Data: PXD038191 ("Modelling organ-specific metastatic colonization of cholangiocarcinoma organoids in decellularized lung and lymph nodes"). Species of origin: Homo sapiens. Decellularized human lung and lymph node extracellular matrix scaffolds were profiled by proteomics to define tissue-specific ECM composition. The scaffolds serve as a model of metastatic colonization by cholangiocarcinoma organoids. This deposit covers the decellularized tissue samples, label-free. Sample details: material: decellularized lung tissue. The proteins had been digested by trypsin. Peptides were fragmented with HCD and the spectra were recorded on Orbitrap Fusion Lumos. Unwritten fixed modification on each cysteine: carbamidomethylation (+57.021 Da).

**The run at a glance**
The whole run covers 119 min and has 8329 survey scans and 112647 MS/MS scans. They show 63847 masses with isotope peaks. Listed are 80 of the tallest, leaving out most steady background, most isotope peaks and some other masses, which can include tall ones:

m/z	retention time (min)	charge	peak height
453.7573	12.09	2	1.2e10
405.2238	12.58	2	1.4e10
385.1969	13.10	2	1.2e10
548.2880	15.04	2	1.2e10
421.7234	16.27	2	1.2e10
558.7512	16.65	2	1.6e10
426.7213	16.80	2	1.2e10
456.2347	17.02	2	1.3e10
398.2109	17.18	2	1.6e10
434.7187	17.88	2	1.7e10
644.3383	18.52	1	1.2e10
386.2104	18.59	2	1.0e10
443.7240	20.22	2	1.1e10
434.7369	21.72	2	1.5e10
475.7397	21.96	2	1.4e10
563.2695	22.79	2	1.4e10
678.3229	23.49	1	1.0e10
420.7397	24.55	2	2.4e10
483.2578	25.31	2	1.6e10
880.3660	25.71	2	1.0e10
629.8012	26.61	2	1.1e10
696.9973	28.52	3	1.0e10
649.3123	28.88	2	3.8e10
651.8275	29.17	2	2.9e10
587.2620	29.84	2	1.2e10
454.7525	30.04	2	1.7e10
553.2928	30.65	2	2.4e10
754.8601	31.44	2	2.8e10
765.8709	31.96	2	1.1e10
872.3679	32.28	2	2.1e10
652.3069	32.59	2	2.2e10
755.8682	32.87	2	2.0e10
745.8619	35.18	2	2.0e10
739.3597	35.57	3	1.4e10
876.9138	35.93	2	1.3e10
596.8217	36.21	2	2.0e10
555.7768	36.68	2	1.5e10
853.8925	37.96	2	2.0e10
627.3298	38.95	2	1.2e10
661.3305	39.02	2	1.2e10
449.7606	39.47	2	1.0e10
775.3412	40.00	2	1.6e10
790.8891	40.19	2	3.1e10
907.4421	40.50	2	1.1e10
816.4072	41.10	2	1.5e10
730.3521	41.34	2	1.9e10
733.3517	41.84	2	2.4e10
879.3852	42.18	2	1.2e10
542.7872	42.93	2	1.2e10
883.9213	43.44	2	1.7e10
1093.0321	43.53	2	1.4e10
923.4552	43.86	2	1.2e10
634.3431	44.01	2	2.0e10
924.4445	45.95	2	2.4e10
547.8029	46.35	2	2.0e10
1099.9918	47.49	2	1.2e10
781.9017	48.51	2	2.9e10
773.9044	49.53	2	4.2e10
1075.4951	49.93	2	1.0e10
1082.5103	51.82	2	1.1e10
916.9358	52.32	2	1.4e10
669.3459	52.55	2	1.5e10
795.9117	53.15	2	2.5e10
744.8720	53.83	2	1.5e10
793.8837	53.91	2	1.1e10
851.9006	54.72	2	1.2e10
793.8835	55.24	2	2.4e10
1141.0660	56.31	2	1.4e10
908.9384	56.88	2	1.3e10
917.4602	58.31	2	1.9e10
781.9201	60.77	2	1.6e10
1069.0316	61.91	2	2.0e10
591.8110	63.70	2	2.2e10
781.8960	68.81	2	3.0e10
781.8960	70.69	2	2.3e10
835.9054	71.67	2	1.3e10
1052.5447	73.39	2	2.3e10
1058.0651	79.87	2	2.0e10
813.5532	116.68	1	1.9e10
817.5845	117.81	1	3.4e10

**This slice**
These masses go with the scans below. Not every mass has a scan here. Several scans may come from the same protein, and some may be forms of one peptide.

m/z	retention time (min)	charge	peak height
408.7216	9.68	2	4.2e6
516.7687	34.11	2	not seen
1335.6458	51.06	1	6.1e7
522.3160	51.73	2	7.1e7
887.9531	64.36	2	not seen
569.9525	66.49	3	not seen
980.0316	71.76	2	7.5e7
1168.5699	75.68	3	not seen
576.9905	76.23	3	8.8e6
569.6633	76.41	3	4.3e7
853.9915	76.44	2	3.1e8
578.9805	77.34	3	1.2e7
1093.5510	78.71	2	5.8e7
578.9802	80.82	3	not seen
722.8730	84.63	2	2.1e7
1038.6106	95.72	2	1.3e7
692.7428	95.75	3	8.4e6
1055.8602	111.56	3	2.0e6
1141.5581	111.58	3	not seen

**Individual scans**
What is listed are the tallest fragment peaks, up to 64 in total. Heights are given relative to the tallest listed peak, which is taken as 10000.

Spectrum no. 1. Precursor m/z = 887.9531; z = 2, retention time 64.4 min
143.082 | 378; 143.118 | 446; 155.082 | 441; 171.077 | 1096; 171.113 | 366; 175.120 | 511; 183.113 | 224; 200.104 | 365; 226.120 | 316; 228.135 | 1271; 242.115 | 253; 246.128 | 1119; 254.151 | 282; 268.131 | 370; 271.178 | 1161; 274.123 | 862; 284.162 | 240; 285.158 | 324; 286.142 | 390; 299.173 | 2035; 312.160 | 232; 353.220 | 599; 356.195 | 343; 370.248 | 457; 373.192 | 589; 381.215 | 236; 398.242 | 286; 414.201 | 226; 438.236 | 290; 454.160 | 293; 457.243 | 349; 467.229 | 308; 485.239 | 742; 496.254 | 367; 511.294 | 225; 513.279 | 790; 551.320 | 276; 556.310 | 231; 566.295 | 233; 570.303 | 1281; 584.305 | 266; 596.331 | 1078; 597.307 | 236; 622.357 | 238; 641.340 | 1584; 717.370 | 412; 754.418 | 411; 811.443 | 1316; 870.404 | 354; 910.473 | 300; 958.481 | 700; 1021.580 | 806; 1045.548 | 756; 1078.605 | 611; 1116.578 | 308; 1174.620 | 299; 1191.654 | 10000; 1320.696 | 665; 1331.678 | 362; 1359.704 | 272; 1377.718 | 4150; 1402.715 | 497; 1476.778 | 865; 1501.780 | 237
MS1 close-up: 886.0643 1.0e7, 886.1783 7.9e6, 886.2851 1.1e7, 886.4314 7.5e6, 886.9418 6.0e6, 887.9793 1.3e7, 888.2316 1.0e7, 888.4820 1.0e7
Fragment annotation:
496.25	y3
597.31	y4
811.44	y6
1045.55	y8
1116.58	y9
1331.68	y11
1402.72	y12
1501.78	y13
274.12	b2
373.19	b3
246.13	a2
Call: CLVASQAPHTITWYK - 85%
Protein: Basement membrane-specific heparan sulfate proteoglycan core protein (HSPG2, P98160)

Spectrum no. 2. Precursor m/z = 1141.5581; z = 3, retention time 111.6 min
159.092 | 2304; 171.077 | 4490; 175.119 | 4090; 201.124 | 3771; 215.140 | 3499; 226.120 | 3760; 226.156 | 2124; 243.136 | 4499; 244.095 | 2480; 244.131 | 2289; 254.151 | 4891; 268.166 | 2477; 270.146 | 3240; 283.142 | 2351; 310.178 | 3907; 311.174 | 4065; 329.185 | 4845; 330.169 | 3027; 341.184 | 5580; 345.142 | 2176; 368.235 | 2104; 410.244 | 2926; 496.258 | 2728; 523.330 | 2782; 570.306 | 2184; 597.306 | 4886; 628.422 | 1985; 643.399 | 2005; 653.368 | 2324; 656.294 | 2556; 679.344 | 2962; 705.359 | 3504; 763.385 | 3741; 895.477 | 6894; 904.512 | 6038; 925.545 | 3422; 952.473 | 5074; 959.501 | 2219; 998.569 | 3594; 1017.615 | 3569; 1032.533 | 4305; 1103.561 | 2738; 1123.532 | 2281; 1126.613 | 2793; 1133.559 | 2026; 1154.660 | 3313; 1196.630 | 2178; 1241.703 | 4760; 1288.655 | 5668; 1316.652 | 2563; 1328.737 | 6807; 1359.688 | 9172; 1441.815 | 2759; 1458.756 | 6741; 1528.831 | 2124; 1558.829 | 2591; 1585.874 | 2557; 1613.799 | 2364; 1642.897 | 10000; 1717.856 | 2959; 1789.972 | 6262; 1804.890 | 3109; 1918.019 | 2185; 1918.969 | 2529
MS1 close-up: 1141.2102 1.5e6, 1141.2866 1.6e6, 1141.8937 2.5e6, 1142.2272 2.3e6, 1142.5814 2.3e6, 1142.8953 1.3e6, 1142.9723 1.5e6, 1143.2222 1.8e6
Fragment annotation:
310.18	y2
496.26	y3
597.31	y4
895.48	y7
1032.53	y8
1103.56	y9
1288.66	y11
1359.69	y12
1458.76	y13
1717.86	y15
1804.89	y16
1316.65	y24(2+)
243.14	b2
330.17	b3
679.34	y5-NH3
215.14	a2
311.17	int. QVT-H2O
329.19	int. QVT
159.09	imm W
Call: IESSSSTVAEGQTLDLSCVVAGQAHAQVTWYK - 90%
Protein: Basement membrane-specific heparan sulfate proteoglycan core protein (HSPG2, P98160)
Likely co-fragmented peptide: DSYQFGGSLSSHLEFVGILAR (2+, m/z 1142.08): y1 175.12, y6 628.42, y9 1017.62, y11 1241.70, y12 1328.74, y13 1441.82, y15 1585.87, y16 1642.90, y17 1789.97, y18 1918.02

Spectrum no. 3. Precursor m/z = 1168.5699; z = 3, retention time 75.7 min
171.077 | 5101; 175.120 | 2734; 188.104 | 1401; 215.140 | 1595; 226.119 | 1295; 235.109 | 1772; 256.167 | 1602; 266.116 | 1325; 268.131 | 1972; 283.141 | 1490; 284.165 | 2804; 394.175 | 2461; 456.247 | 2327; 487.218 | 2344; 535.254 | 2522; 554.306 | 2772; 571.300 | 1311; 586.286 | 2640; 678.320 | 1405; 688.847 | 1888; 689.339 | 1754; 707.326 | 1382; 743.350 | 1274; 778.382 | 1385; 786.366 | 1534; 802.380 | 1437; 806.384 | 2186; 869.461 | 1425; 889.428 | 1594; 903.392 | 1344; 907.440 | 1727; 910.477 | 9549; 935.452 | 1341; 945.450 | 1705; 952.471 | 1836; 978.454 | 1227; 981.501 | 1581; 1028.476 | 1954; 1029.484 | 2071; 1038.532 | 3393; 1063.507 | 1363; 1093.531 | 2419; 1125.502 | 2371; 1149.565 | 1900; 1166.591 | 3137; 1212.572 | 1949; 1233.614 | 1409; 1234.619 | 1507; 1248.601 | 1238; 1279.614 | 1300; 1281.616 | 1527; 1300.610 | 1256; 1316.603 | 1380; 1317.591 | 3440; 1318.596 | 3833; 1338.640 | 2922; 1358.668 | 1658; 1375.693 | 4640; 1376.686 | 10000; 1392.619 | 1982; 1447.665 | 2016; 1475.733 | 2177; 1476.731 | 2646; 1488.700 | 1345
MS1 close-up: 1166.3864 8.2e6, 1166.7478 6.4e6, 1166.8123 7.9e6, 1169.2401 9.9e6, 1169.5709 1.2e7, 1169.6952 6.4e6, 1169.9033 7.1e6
Fragment annotation:
571.30	y4
869.46	y7
1279.61	y11
1376.69	y12
688.85	y12(2+)
1475.73	y13
981.50	y17(2+)
1338.64	y24(2+)
1028.48	b10
1358.67	y12-H2O
215.14	a2
1029.48	b10 13C
1476.73	y13 13C
Call: IEPSSSQVAEGQTLDLNCVVPGQ[Deamidated]SHAQVTWHK - 80%
Protein: Basement membrane-specific heparan sulfate proteoglycan core protein (HSPG2, P98160), if the peptide is right

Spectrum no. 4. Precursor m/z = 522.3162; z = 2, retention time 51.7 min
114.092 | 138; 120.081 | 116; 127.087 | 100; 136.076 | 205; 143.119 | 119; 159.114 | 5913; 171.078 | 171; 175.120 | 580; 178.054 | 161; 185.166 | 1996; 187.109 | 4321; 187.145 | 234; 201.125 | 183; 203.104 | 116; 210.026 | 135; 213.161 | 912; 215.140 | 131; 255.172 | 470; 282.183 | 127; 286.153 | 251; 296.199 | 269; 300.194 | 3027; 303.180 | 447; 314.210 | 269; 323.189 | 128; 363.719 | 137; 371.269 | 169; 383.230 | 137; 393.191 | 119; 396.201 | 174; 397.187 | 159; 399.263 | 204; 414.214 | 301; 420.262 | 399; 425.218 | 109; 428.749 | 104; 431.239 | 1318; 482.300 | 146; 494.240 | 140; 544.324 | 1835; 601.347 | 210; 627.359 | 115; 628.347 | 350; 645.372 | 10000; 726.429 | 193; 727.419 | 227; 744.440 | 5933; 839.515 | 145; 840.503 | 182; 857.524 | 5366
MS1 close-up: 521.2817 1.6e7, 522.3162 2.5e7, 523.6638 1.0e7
Fragment annotation:
175.12	y1
303.18	y2
431.24	y3
544.32	y4
645.37	y5
323.19	y5(2+)
744.44	y6
857.52	y7
187.11	b2
300.19	b3
399.26	b4
286.15	y2-NH3
414.21	y3-NH3
627.36	y5-H2O
628.35	y5-NH3
726.43	y6-H2O
727.42	y6-NH3
363.72	y6-H2O(2+)
839.52	y7-H2O
840.50	y7-NH3
420.26	y7-H2O(2+)
282.18	b3-H2O
482.30	b5-H2O
159.11	a2
371.27	a4
185.17	int. VL-CO
187.15	int. TI-CO
201.13	int. VT
213.16	int. VL
215.14	int. TI
296.20	int. LVT-H2O
314.21	int. LVT
Call: SVLVTIQQR - 99%
Protein: Basement membrane-specific heparan sulfate proteoglycan core protein (HSPG2, P98160)

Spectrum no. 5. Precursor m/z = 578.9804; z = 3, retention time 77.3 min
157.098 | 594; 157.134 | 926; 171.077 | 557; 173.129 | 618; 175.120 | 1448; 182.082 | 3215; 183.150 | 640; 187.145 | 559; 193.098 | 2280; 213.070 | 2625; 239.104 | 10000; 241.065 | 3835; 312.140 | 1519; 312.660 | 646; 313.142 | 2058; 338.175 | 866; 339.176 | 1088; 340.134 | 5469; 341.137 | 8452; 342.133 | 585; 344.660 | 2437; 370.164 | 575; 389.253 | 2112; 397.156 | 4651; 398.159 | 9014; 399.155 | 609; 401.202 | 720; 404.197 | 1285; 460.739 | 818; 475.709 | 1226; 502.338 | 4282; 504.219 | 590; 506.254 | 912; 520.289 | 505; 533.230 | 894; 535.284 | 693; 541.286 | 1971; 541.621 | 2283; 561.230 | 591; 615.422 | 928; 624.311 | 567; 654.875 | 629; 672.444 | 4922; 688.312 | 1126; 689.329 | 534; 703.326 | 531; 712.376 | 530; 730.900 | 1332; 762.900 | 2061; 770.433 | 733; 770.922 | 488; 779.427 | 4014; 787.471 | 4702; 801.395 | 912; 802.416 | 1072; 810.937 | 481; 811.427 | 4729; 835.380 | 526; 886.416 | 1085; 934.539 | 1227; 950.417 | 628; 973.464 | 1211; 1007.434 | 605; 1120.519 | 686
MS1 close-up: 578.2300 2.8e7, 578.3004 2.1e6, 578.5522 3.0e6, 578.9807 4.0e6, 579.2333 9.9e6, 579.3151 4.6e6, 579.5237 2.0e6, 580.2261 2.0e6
Fragment annotation:
175.12	y1
389.25	y3
502.34	y4
615.42	y5
672.44	y6
787.47	y7
934.54	y8
712.38	y12(2+)
762.90	y13(2+)
811.43	y14(2+)
541.29	y14(3+)
801.40	b7
401.20	b7(2+)
1120.52	b10
730.90	y13-CH4SO(2+)
779.43	y14-CH4SO(2+)
802.42	y14-H2O(2+)
183.15	a2
688.31	int. PTRAM[Oxidation]D
541.62	y14(3+) 13C
Call: LPTRAM[Oxidation]DFN[Deamidated]GILTIR - 99%
Protein: Basement membrane-specific heparan sulfate proteoglycan core protein (HSPG2, P98160)

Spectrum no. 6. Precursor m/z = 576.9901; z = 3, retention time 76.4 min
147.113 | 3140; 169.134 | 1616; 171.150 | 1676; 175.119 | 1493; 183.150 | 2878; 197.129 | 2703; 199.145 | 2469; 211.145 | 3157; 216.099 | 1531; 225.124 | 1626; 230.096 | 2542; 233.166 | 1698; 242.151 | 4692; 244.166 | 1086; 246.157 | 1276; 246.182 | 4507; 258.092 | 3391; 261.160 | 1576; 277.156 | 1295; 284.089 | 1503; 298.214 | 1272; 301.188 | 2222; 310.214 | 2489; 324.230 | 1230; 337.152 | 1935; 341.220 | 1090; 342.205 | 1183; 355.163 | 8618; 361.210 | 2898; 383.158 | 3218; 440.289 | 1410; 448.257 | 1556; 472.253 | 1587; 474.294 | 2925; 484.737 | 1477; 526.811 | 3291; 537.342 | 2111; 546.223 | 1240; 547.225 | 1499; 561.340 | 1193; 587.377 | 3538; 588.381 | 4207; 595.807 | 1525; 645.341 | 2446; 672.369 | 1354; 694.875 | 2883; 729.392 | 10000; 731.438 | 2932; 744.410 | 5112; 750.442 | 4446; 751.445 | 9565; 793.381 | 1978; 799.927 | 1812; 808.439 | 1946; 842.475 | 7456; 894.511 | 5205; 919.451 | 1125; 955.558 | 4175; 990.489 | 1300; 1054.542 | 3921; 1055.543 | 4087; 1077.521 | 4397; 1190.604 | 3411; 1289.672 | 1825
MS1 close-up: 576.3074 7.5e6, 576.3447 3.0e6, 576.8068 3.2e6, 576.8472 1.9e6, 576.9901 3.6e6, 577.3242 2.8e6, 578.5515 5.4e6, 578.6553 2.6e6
Fragment annotation:
147.11	y1
246.18	y2
537.34	y5
919.45	y9
990.49	y10
1077.52	y11
1190.60	y12
595.81	y12(2+)
645.34	y13(2+)
694.88	y14(2+)
744.41	y15(2+)
808.44	y16(2+)
242.15	b2
341.22	b3
440.29	b4
1289.67	b13
799.93	y16-NH3(2+)
225.12	b2-NH3
298.21	int. VVV
Call: IQVVVLSASDASPPPVK, carrying a sodium ion in place of a proton (+21.982 Da) at an undetermined site - 90%
Protein: Basement membrane-specific heparan sulfate proteoglycan core protein (HSPG2, P98160)

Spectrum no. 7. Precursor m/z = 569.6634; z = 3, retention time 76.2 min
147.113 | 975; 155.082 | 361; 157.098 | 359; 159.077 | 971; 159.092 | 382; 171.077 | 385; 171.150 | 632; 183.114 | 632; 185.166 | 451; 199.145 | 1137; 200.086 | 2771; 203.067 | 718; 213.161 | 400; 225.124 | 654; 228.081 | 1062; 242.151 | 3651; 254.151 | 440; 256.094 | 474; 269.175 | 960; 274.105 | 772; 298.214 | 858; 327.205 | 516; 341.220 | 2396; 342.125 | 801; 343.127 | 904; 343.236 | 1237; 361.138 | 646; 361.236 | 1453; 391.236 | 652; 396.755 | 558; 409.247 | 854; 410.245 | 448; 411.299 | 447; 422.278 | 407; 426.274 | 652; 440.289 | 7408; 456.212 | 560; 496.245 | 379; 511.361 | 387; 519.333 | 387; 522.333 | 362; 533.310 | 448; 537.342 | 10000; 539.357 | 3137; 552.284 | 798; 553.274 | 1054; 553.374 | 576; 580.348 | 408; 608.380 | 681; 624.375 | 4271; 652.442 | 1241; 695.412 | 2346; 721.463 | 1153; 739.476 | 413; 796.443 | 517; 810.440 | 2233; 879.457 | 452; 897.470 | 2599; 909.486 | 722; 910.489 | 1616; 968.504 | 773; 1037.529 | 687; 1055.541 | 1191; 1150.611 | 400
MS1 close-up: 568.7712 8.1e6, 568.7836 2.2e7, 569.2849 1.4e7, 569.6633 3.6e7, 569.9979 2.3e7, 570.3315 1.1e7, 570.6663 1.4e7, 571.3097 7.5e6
Relative to scan 6, this peptide measures about 21.98 Da lighter. Recurring here: scan 6's b2, b3, b4, y1 and y5. Shifted by that mass: scan 6's y9 to 897.47, y10 to 968.50, y11 to 1055.54.
Fragment annotation:
147.11	y1
343.24	y3
537.34	y5
269.18	y5(2+)
624.38	y6
695.41	y7
810.44	y8
897.47	y9
968.50	y10
1055.54	y11
242.15	b2
341.22	b3
440.29	b4
539.36	b5
652.44	b6
739.48	b7
879.46	y9-H2O
1037.53	y11-H2O
1150.61	y12-H2O
225.12	b2-NH3
422.28	b4-H2O
522.33	b5-NH3
721.46	b7-H2O
511.36	a5
159.08	int. SA
171.15	int. VV-CO
185.17	int. VL-CO
199.15	int. VV
203.07	int. SD
213.16	int. VL
256.09	int. ASD-H2O
274.11	int. ASD
298.21	int. VVV
327.21	int. QVV
361.14	int. SASD
391.24	int. PPPV
411.30	int. VVVL
426.27	int. QVVV
Call: IQVVVLSASDASPPPVK - 99%
Protein: Basement membrane-specific heparan sulfate proteoglycan core protein (HSPG2, P98160)

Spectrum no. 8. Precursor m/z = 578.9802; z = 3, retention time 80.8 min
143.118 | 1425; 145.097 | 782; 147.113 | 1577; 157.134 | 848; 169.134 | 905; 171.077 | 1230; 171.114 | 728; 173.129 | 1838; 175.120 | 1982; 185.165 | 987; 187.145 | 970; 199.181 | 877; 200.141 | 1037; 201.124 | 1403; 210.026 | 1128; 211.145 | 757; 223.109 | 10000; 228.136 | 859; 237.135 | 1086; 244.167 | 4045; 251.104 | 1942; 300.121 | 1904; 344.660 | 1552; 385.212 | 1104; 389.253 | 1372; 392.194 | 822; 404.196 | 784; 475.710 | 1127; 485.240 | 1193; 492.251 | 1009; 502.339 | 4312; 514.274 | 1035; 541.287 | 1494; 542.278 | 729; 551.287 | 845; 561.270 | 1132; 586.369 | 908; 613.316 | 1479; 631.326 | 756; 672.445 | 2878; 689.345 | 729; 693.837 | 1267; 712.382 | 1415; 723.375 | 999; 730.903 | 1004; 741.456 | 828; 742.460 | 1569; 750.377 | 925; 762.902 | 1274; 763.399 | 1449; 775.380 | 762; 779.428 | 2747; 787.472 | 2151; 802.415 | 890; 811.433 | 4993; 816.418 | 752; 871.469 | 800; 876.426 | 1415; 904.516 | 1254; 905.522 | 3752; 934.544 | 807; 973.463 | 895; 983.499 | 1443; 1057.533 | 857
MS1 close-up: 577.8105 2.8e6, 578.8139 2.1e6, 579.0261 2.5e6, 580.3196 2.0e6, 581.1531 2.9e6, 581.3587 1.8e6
Same precursor as scan 5, but 4 min later. Shared peaks include that scan's y4, y6, y7, y8, y12(2+), y13(2+), y14(2+) and y14(3+).
Fragment annotation:
175.12	y1
389.25	y3
502.34	y4
672.45	y6
787.47	y7
934.54	y8
712.38	y12(2+)
762.90	y13(2+)
811.43	y14(2+)
541.29	y14(3+)
211.15	b2
730.90	y13-CH4SO(2+)
779.43	y14-CH4SO(2+)
802.42	y14-H2O(2+)
392.19	b7-H2O(2+)
763.40	y13(2+) 13C
Call: LPTRAM[Oxidation]DFN[Deamidated]GILTIR - 99%
Protein: Basement membrane-specific heparan sulfate proteoglycan core protein (HSPG2, P98160)

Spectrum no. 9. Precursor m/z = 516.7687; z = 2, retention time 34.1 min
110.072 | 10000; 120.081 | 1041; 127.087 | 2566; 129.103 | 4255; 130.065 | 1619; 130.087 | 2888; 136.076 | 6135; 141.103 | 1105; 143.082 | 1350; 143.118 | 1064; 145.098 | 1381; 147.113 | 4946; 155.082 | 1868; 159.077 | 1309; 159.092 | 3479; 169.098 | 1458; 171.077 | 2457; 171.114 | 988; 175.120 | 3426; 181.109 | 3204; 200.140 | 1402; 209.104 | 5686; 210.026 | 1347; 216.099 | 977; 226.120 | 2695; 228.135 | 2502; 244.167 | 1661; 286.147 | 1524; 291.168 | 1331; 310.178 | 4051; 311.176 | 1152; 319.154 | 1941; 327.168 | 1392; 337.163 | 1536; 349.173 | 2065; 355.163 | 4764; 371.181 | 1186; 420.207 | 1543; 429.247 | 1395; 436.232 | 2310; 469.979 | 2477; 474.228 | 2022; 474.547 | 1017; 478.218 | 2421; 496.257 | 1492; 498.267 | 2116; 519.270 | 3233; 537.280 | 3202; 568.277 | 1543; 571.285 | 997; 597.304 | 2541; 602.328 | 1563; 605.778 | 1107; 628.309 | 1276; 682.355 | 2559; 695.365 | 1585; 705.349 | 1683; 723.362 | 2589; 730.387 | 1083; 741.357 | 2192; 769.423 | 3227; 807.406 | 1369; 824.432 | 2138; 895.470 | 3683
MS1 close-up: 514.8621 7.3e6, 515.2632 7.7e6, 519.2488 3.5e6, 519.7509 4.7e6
Relative to scan 2, this peptide measures about 2390.13 Da lighter. The peaks in common include that scan's y2, y3, y4 and y7.
Fragment annotation:
147.11	y1
310.18	y2
496.26	y3
597.30	y4
824.43	y6
895.47	y7
209.10	b2
337.16	b3
436.23	b4
537.28	b5
723.36	b6
129.10	y1-H2O
130.09	y1-NH3
807.41	y6-NH3
319.15	b3-H2O
519.27	b5-H2O
705.35	b6-H2O
181.11	a2
695.37	a6
200.14	int. QV-CO
228.14	int. QV
110.07	imm H
136.08	imm Y
159.09	imm W
Call: HAQVTWYK - 99%
Protein: Basement membrane-specific heparan sulfate proteoglycan core protein (HSPG2, P98160)

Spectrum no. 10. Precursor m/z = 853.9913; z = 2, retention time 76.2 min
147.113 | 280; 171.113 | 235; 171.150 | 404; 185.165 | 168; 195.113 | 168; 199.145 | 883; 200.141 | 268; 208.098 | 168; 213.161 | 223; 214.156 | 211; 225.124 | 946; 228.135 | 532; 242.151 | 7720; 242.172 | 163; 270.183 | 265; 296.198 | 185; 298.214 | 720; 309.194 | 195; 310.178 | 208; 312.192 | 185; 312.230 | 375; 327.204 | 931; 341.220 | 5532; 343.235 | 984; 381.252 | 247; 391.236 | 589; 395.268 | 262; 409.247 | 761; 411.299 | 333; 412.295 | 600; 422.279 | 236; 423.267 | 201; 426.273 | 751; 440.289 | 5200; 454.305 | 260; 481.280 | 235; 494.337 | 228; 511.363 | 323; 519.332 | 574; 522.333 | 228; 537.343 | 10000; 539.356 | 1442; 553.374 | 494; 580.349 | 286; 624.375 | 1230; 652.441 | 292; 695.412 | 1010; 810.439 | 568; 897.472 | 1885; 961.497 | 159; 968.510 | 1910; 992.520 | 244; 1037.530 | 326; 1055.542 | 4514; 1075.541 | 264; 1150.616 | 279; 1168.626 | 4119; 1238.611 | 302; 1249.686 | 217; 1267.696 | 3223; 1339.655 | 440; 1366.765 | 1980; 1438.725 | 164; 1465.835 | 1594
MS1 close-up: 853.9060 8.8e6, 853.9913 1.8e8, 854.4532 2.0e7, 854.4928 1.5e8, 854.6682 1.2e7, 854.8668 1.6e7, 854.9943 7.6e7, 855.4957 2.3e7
The same neutral mass as scan 7, at another charge and at about the same time. Recurring here: scan 7's y3, y5, y6, y7, y8, y9, y10 and y11.
Fragment annotation:
147.11	y1
343.24	y3
537.34	y5
624.38	y6
695.41	y7
810.44	y8
897.47	y9
968.51	y10
1055.54	y11
1168.63	y12
1366.77	y14
1465.84	y15
242.15	b2
341.22	b3
440.29	b4
539.36	b5
652.44	b6
1267.70	b13
1037.53	y11-H2O
1150.62	y12-H2O
225.12	b2-NH3
422.28	b4-H2O
423.27	b4-NH3
522.33	b5-NH3
1249.69	b13-H2O
214.16	a2
412.30	a4
511.36	a5
171.15	int. VV-CO
185.17	int. VL-CO
195.11	int. PP
199.15	int. VV
200.14	int. QV-CO
213.16	int. VL
228.14	int. QV
298.21	int. VVV
312.23	int. VVL
327.20	int. QVV
391.24	int. PPPV
411.30	int. VVVL
426.27	int. QVVV
Call: IQVVVLSASDASPPPVK - 99%
Protein: Basement membrane-specific heparan sulfate proteoglycan core protein (HSPG2, P98160)

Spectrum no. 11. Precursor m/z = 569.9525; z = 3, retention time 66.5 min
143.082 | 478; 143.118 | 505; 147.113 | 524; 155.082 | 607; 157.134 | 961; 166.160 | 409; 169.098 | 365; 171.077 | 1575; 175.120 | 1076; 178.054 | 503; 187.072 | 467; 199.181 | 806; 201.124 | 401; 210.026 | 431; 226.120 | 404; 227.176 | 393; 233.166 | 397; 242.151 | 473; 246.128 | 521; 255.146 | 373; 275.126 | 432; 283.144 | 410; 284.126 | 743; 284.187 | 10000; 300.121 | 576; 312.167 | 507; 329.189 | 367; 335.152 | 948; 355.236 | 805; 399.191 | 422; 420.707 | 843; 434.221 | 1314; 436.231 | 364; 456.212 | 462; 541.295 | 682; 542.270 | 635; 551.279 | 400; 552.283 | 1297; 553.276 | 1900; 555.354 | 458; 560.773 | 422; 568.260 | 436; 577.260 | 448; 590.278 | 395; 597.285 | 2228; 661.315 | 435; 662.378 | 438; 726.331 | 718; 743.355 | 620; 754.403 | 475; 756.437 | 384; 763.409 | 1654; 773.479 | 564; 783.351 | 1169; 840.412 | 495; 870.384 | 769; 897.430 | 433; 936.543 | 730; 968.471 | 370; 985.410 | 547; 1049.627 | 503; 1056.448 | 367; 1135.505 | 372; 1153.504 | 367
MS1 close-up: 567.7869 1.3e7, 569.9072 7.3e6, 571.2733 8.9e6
Fragment annotation:
175.12	y1
335.15	y2
434.22	y3
597.29	y4
726.33	y5
783.35	y6
870.38	y7
985.41	y8
1056.45	y9
1153.50	y10
577.26	y10(2+)
227.18	b2
355.24	b3
555.35	b5
199.18	a2
284.13	int. PAD
Call: LLQVTPADSGEYVCR - 99%
Protein: Basement membrane-specific heparan sulfate proteoglycan core protein (HSPG2, P98160)

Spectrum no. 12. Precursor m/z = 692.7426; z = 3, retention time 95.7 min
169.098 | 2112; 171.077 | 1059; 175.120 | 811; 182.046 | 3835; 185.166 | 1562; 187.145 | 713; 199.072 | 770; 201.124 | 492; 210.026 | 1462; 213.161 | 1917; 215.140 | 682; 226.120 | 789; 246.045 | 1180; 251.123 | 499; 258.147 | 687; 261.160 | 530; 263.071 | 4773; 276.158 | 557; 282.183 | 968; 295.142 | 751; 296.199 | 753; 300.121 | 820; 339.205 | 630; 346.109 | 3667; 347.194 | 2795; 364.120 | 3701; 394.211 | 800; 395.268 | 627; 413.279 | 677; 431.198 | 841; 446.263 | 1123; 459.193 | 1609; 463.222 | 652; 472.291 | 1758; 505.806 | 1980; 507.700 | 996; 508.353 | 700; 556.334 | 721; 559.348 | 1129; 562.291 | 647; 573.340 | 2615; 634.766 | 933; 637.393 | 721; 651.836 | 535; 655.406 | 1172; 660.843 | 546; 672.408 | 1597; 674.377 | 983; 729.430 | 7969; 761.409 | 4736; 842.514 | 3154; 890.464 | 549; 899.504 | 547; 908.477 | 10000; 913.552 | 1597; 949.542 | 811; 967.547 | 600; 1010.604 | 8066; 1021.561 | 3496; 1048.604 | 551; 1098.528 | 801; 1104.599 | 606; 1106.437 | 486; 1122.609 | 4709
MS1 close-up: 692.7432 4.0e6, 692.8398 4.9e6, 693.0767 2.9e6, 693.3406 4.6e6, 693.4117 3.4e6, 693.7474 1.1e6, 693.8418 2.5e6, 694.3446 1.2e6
Fragment annotation:
175.12	y1
472.29	y4
573.34	y5
672.41	y6
729.43	y7
842.51	y8
913.55	y9
1010.60	y10
505.81	y10(2+)
213.16	b2
413.28	b4
655.41	b6
967.55	b10
395.27	b4-H2O
508.35	b5-H2O
637.39	b6-H2O
949.54	b10-H2O
1048.60	b11-H2O
185.17	a2
226.12	int. PAG
258.15	int. GVT
282.18	int. PAL
339.21	int. PALG
Call: VLVTIEPAGSVPALGVTPTVR - 99%
Protein: Basement membrane-specific heparan sulfate proteoglycan core protein (HSPG2, P98160)

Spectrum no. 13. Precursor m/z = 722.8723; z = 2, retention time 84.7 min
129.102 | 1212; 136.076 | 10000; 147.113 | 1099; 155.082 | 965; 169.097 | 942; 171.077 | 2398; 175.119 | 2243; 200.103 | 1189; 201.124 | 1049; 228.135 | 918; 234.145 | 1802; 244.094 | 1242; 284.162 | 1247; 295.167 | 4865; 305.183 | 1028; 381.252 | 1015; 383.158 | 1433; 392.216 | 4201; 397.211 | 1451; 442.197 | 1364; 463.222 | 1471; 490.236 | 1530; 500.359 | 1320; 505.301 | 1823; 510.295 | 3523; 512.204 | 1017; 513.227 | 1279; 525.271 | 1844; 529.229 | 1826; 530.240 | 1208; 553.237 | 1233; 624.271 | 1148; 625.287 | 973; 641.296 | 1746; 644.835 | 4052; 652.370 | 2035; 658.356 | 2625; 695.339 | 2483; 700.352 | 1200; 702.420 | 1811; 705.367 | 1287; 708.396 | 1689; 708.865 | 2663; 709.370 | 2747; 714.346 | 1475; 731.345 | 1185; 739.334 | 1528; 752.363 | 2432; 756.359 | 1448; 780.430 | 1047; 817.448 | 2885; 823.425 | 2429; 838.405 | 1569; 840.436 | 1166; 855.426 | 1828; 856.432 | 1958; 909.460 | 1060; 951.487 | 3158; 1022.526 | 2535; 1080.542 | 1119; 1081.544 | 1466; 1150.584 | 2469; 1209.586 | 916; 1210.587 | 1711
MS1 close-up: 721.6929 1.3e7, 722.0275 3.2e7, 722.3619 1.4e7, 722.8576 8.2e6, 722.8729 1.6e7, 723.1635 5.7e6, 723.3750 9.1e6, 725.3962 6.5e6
Fragment annotation:
295.17	y2
838.41	y7
381.25	b4
510.30	b5
708.40	b7
823.43	b8
951.49	b9
1022.53	b10
1150.58	b11
397.21	int. PAVE
442.20	int. PTDQ
641.30	int. PTDQAQ
136.08	imm Y
Call: LPAVEPTDQAQYL - 99%
Protein: Basement membrane-specific heparan sulfate proteoglycan core protein (HSPG2, P98160)

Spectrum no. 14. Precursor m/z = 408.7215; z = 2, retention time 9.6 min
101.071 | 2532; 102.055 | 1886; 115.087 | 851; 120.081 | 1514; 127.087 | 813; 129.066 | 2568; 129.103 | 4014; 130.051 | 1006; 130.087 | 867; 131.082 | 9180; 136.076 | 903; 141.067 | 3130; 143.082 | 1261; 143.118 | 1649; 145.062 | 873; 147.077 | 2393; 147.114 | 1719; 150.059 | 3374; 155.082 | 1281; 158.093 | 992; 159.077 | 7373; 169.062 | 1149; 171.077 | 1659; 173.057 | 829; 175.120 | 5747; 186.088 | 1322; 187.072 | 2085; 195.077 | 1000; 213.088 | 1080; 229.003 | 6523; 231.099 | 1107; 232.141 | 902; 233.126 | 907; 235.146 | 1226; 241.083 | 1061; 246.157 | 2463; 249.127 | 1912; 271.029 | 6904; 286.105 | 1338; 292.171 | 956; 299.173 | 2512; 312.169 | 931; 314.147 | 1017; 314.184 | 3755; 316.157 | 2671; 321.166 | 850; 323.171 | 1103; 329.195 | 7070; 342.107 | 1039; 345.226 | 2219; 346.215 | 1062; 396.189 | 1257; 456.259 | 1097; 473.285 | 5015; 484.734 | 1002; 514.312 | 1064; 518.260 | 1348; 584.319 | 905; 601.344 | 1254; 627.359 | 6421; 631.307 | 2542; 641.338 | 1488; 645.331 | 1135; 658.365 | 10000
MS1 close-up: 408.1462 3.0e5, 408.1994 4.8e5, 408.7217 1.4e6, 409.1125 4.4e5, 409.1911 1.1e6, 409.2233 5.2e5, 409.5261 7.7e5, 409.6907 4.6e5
Fragment annotation:
175.12	y1
246.16	y2
345.23	y3
473.29	y4
601.34	y5
658.37	y6
159.08	b2
158.09	y1-NH3
456.26	y4-NH3
584.32	y5-NH3
641.34	y6-NH3
141.07	b2-H2O
131.08	a2
299.17	int. QVA
314.15	int. GQQ
101.07	imm Q
Call: SAGQQVAR - 99%
Protein: Basement membrane-specific heparan sulfate proteoglycan core protein (HSPG2, P98160)

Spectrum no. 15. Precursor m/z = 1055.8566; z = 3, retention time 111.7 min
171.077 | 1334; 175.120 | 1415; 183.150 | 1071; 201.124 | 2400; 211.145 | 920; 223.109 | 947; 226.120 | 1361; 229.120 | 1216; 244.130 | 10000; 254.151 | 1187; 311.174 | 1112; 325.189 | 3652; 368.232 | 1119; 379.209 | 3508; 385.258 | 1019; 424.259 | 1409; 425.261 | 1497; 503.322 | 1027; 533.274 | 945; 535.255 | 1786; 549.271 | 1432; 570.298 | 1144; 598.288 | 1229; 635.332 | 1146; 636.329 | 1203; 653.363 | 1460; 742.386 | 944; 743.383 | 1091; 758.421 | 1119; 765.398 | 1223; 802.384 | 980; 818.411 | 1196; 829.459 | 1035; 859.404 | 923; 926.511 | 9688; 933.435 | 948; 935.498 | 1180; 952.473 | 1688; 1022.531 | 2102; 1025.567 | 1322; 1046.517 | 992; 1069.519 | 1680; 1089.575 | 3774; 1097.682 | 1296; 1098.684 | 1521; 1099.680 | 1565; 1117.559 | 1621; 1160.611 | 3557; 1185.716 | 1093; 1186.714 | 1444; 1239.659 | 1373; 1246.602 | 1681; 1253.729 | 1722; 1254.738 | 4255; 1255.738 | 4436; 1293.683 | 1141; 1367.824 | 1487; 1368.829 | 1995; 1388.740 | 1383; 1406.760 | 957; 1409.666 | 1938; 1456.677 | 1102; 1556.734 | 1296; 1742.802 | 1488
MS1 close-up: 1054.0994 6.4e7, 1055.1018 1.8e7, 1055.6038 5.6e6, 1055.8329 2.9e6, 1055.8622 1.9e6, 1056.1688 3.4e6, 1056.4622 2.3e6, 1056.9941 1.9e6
Fragment annotation:
175.12	y1
385.26	y3
758.42	y7
829.46	y8
926.51	y9
1089.58	y10
1160.61	y11
368.23	y3-NH3
226.12	int. PAG
Call: ASN[Deamidated]GMEASITVTVTGTQGAN[Deamidated]LAYPAGSTQPIR - 60%
Protein: Basement membrane-specific heparan sulfate proteoglycan core protein (HSPG2, P98160), if the peptide is right

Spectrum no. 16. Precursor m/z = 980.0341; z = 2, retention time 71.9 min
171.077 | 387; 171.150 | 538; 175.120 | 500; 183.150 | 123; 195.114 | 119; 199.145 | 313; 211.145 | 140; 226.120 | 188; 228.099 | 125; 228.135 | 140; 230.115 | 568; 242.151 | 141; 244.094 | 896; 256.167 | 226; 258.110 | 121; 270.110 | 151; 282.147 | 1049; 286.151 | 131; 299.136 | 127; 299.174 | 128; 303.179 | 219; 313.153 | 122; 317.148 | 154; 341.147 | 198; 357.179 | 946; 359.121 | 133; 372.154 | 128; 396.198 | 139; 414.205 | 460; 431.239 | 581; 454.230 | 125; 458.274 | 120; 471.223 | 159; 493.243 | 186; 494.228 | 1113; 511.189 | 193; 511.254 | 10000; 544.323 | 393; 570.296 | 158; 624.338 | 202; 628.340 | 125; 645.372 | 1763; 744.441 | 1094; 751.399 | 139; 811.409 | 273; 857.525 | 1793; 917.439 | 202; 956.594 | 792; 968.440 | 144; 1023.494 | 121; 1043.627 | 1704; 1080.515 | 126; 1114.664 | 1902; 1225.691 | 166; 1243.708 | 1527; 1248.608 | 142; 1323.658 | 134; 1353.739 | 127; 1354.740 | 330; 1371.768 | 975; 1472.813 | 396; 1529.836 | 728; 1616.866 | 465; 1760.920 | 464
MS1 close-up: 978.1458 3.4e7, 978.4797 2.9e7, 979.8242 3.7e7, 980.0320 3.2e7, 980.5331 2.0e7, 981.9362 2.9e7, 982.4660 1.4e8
Against scan 4, the neutral mass is about 915.44 Da heavier. The peaks in common include scan 4's y1, y2, y3, y4, y5, y6 and y7.
Fragment annotation:
175.12	y1
303.18	y2
431.24	y3
544.32	y4
645.37	y5
744.44	y6
857.53	y7
956.59	y8
1043.63	y9
1114.66	y10
1243.71	y11
1371.77	y12
1472.81	y13
1529.84	y14
1616.87	y15
1760.92	y17
199.15	b2
256.17	b3
286.15	y2-NH3
628.34	y5-NH3
1225.69	y11-H2O
1354.74	y12-NH3
570.30	b7-H2O
171.15	a2
230.12	int. TQ
242.15	int. IQ
258.11	int. QE
Call: VVGSSGTQEASVLVTIQQR - 99%
Protein: Basement membrane-specific heparan sulfate proteoglycan core protein (HSPG2, P98160)

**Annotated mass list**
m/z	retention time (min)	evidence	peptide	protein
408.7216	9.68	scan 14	SAGQQVAR	HSPG2
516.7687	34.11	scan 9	HAQVTWYK	HSPG2
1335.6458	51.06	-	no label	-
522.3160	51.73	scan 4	SVLVTIQQR	HSPG2
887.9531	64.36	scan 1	CLVASQAPHTITWYK	HSPG2
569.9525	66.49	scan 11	LLQVTPADSGEYVCR	HSPG2
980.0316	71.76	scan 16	VVGSSGTQEASVLVTIQQR	HSPG2
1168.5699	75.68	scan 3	IEPSSSQVAEGQTLDLNCVVPGQ[Deamidated]SHAQVTWHK (uncertain)	HSPG2, if the peptide is right
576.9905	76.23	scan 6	IQVVVLSASDASPPPVK with a sodium ion in place of a proton (+21.982 Da); the site is not settled	HSPG2
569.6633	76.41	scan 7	IQVVVLSASDASPPPVK	HSPG2
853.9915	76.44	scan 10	IQVVVLSASDASPPPVK	HSPG2
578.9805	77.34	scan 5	LPTRAM[Oxidation]DFN[Deamidated]GILTIR	HSPG2
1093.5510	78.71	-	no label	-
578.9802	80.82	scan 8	LPTRAM[Oxidation]DFN[Deamidated]GILTIR	HSPG2
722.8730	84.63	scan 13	LPAVEPTDQAQYL	HSPG2
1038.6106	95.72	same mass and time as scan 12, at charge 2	VLVTIEPAGSVPALGVTPTVR	HSPG2
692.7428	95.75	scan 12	VLVTIEPAGSVPALGVTPTVR	HSPG2
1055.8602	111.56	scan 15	ASN[Deamidated]GMEASITVTVTGTQGAN[Deamidated]LAYPAGSTQPIR (uncertain)	HSPG2, if the peptide is right
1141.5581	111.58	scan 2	IESSSSTVAEGQTLDLSCVVAGQAHAQVTWYK	HSPG2

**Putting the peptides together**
- Scans 1, 2, 4, 5, 6, 7, 8, 9, 10, 11, 12, 13, 14 and 16: 11 peptides of Basement membrane-specific heparan sulfate proteoglycan core protein (HSPG2, P98160). These scans cover residues 1814-1828, 1920-1932, 1938-1945, 2038-2054, 2249-2280, 2420-2440, 2490-2523 and 2555-2569 of its 4391 residues. Scans 3 and 15 may belong here too.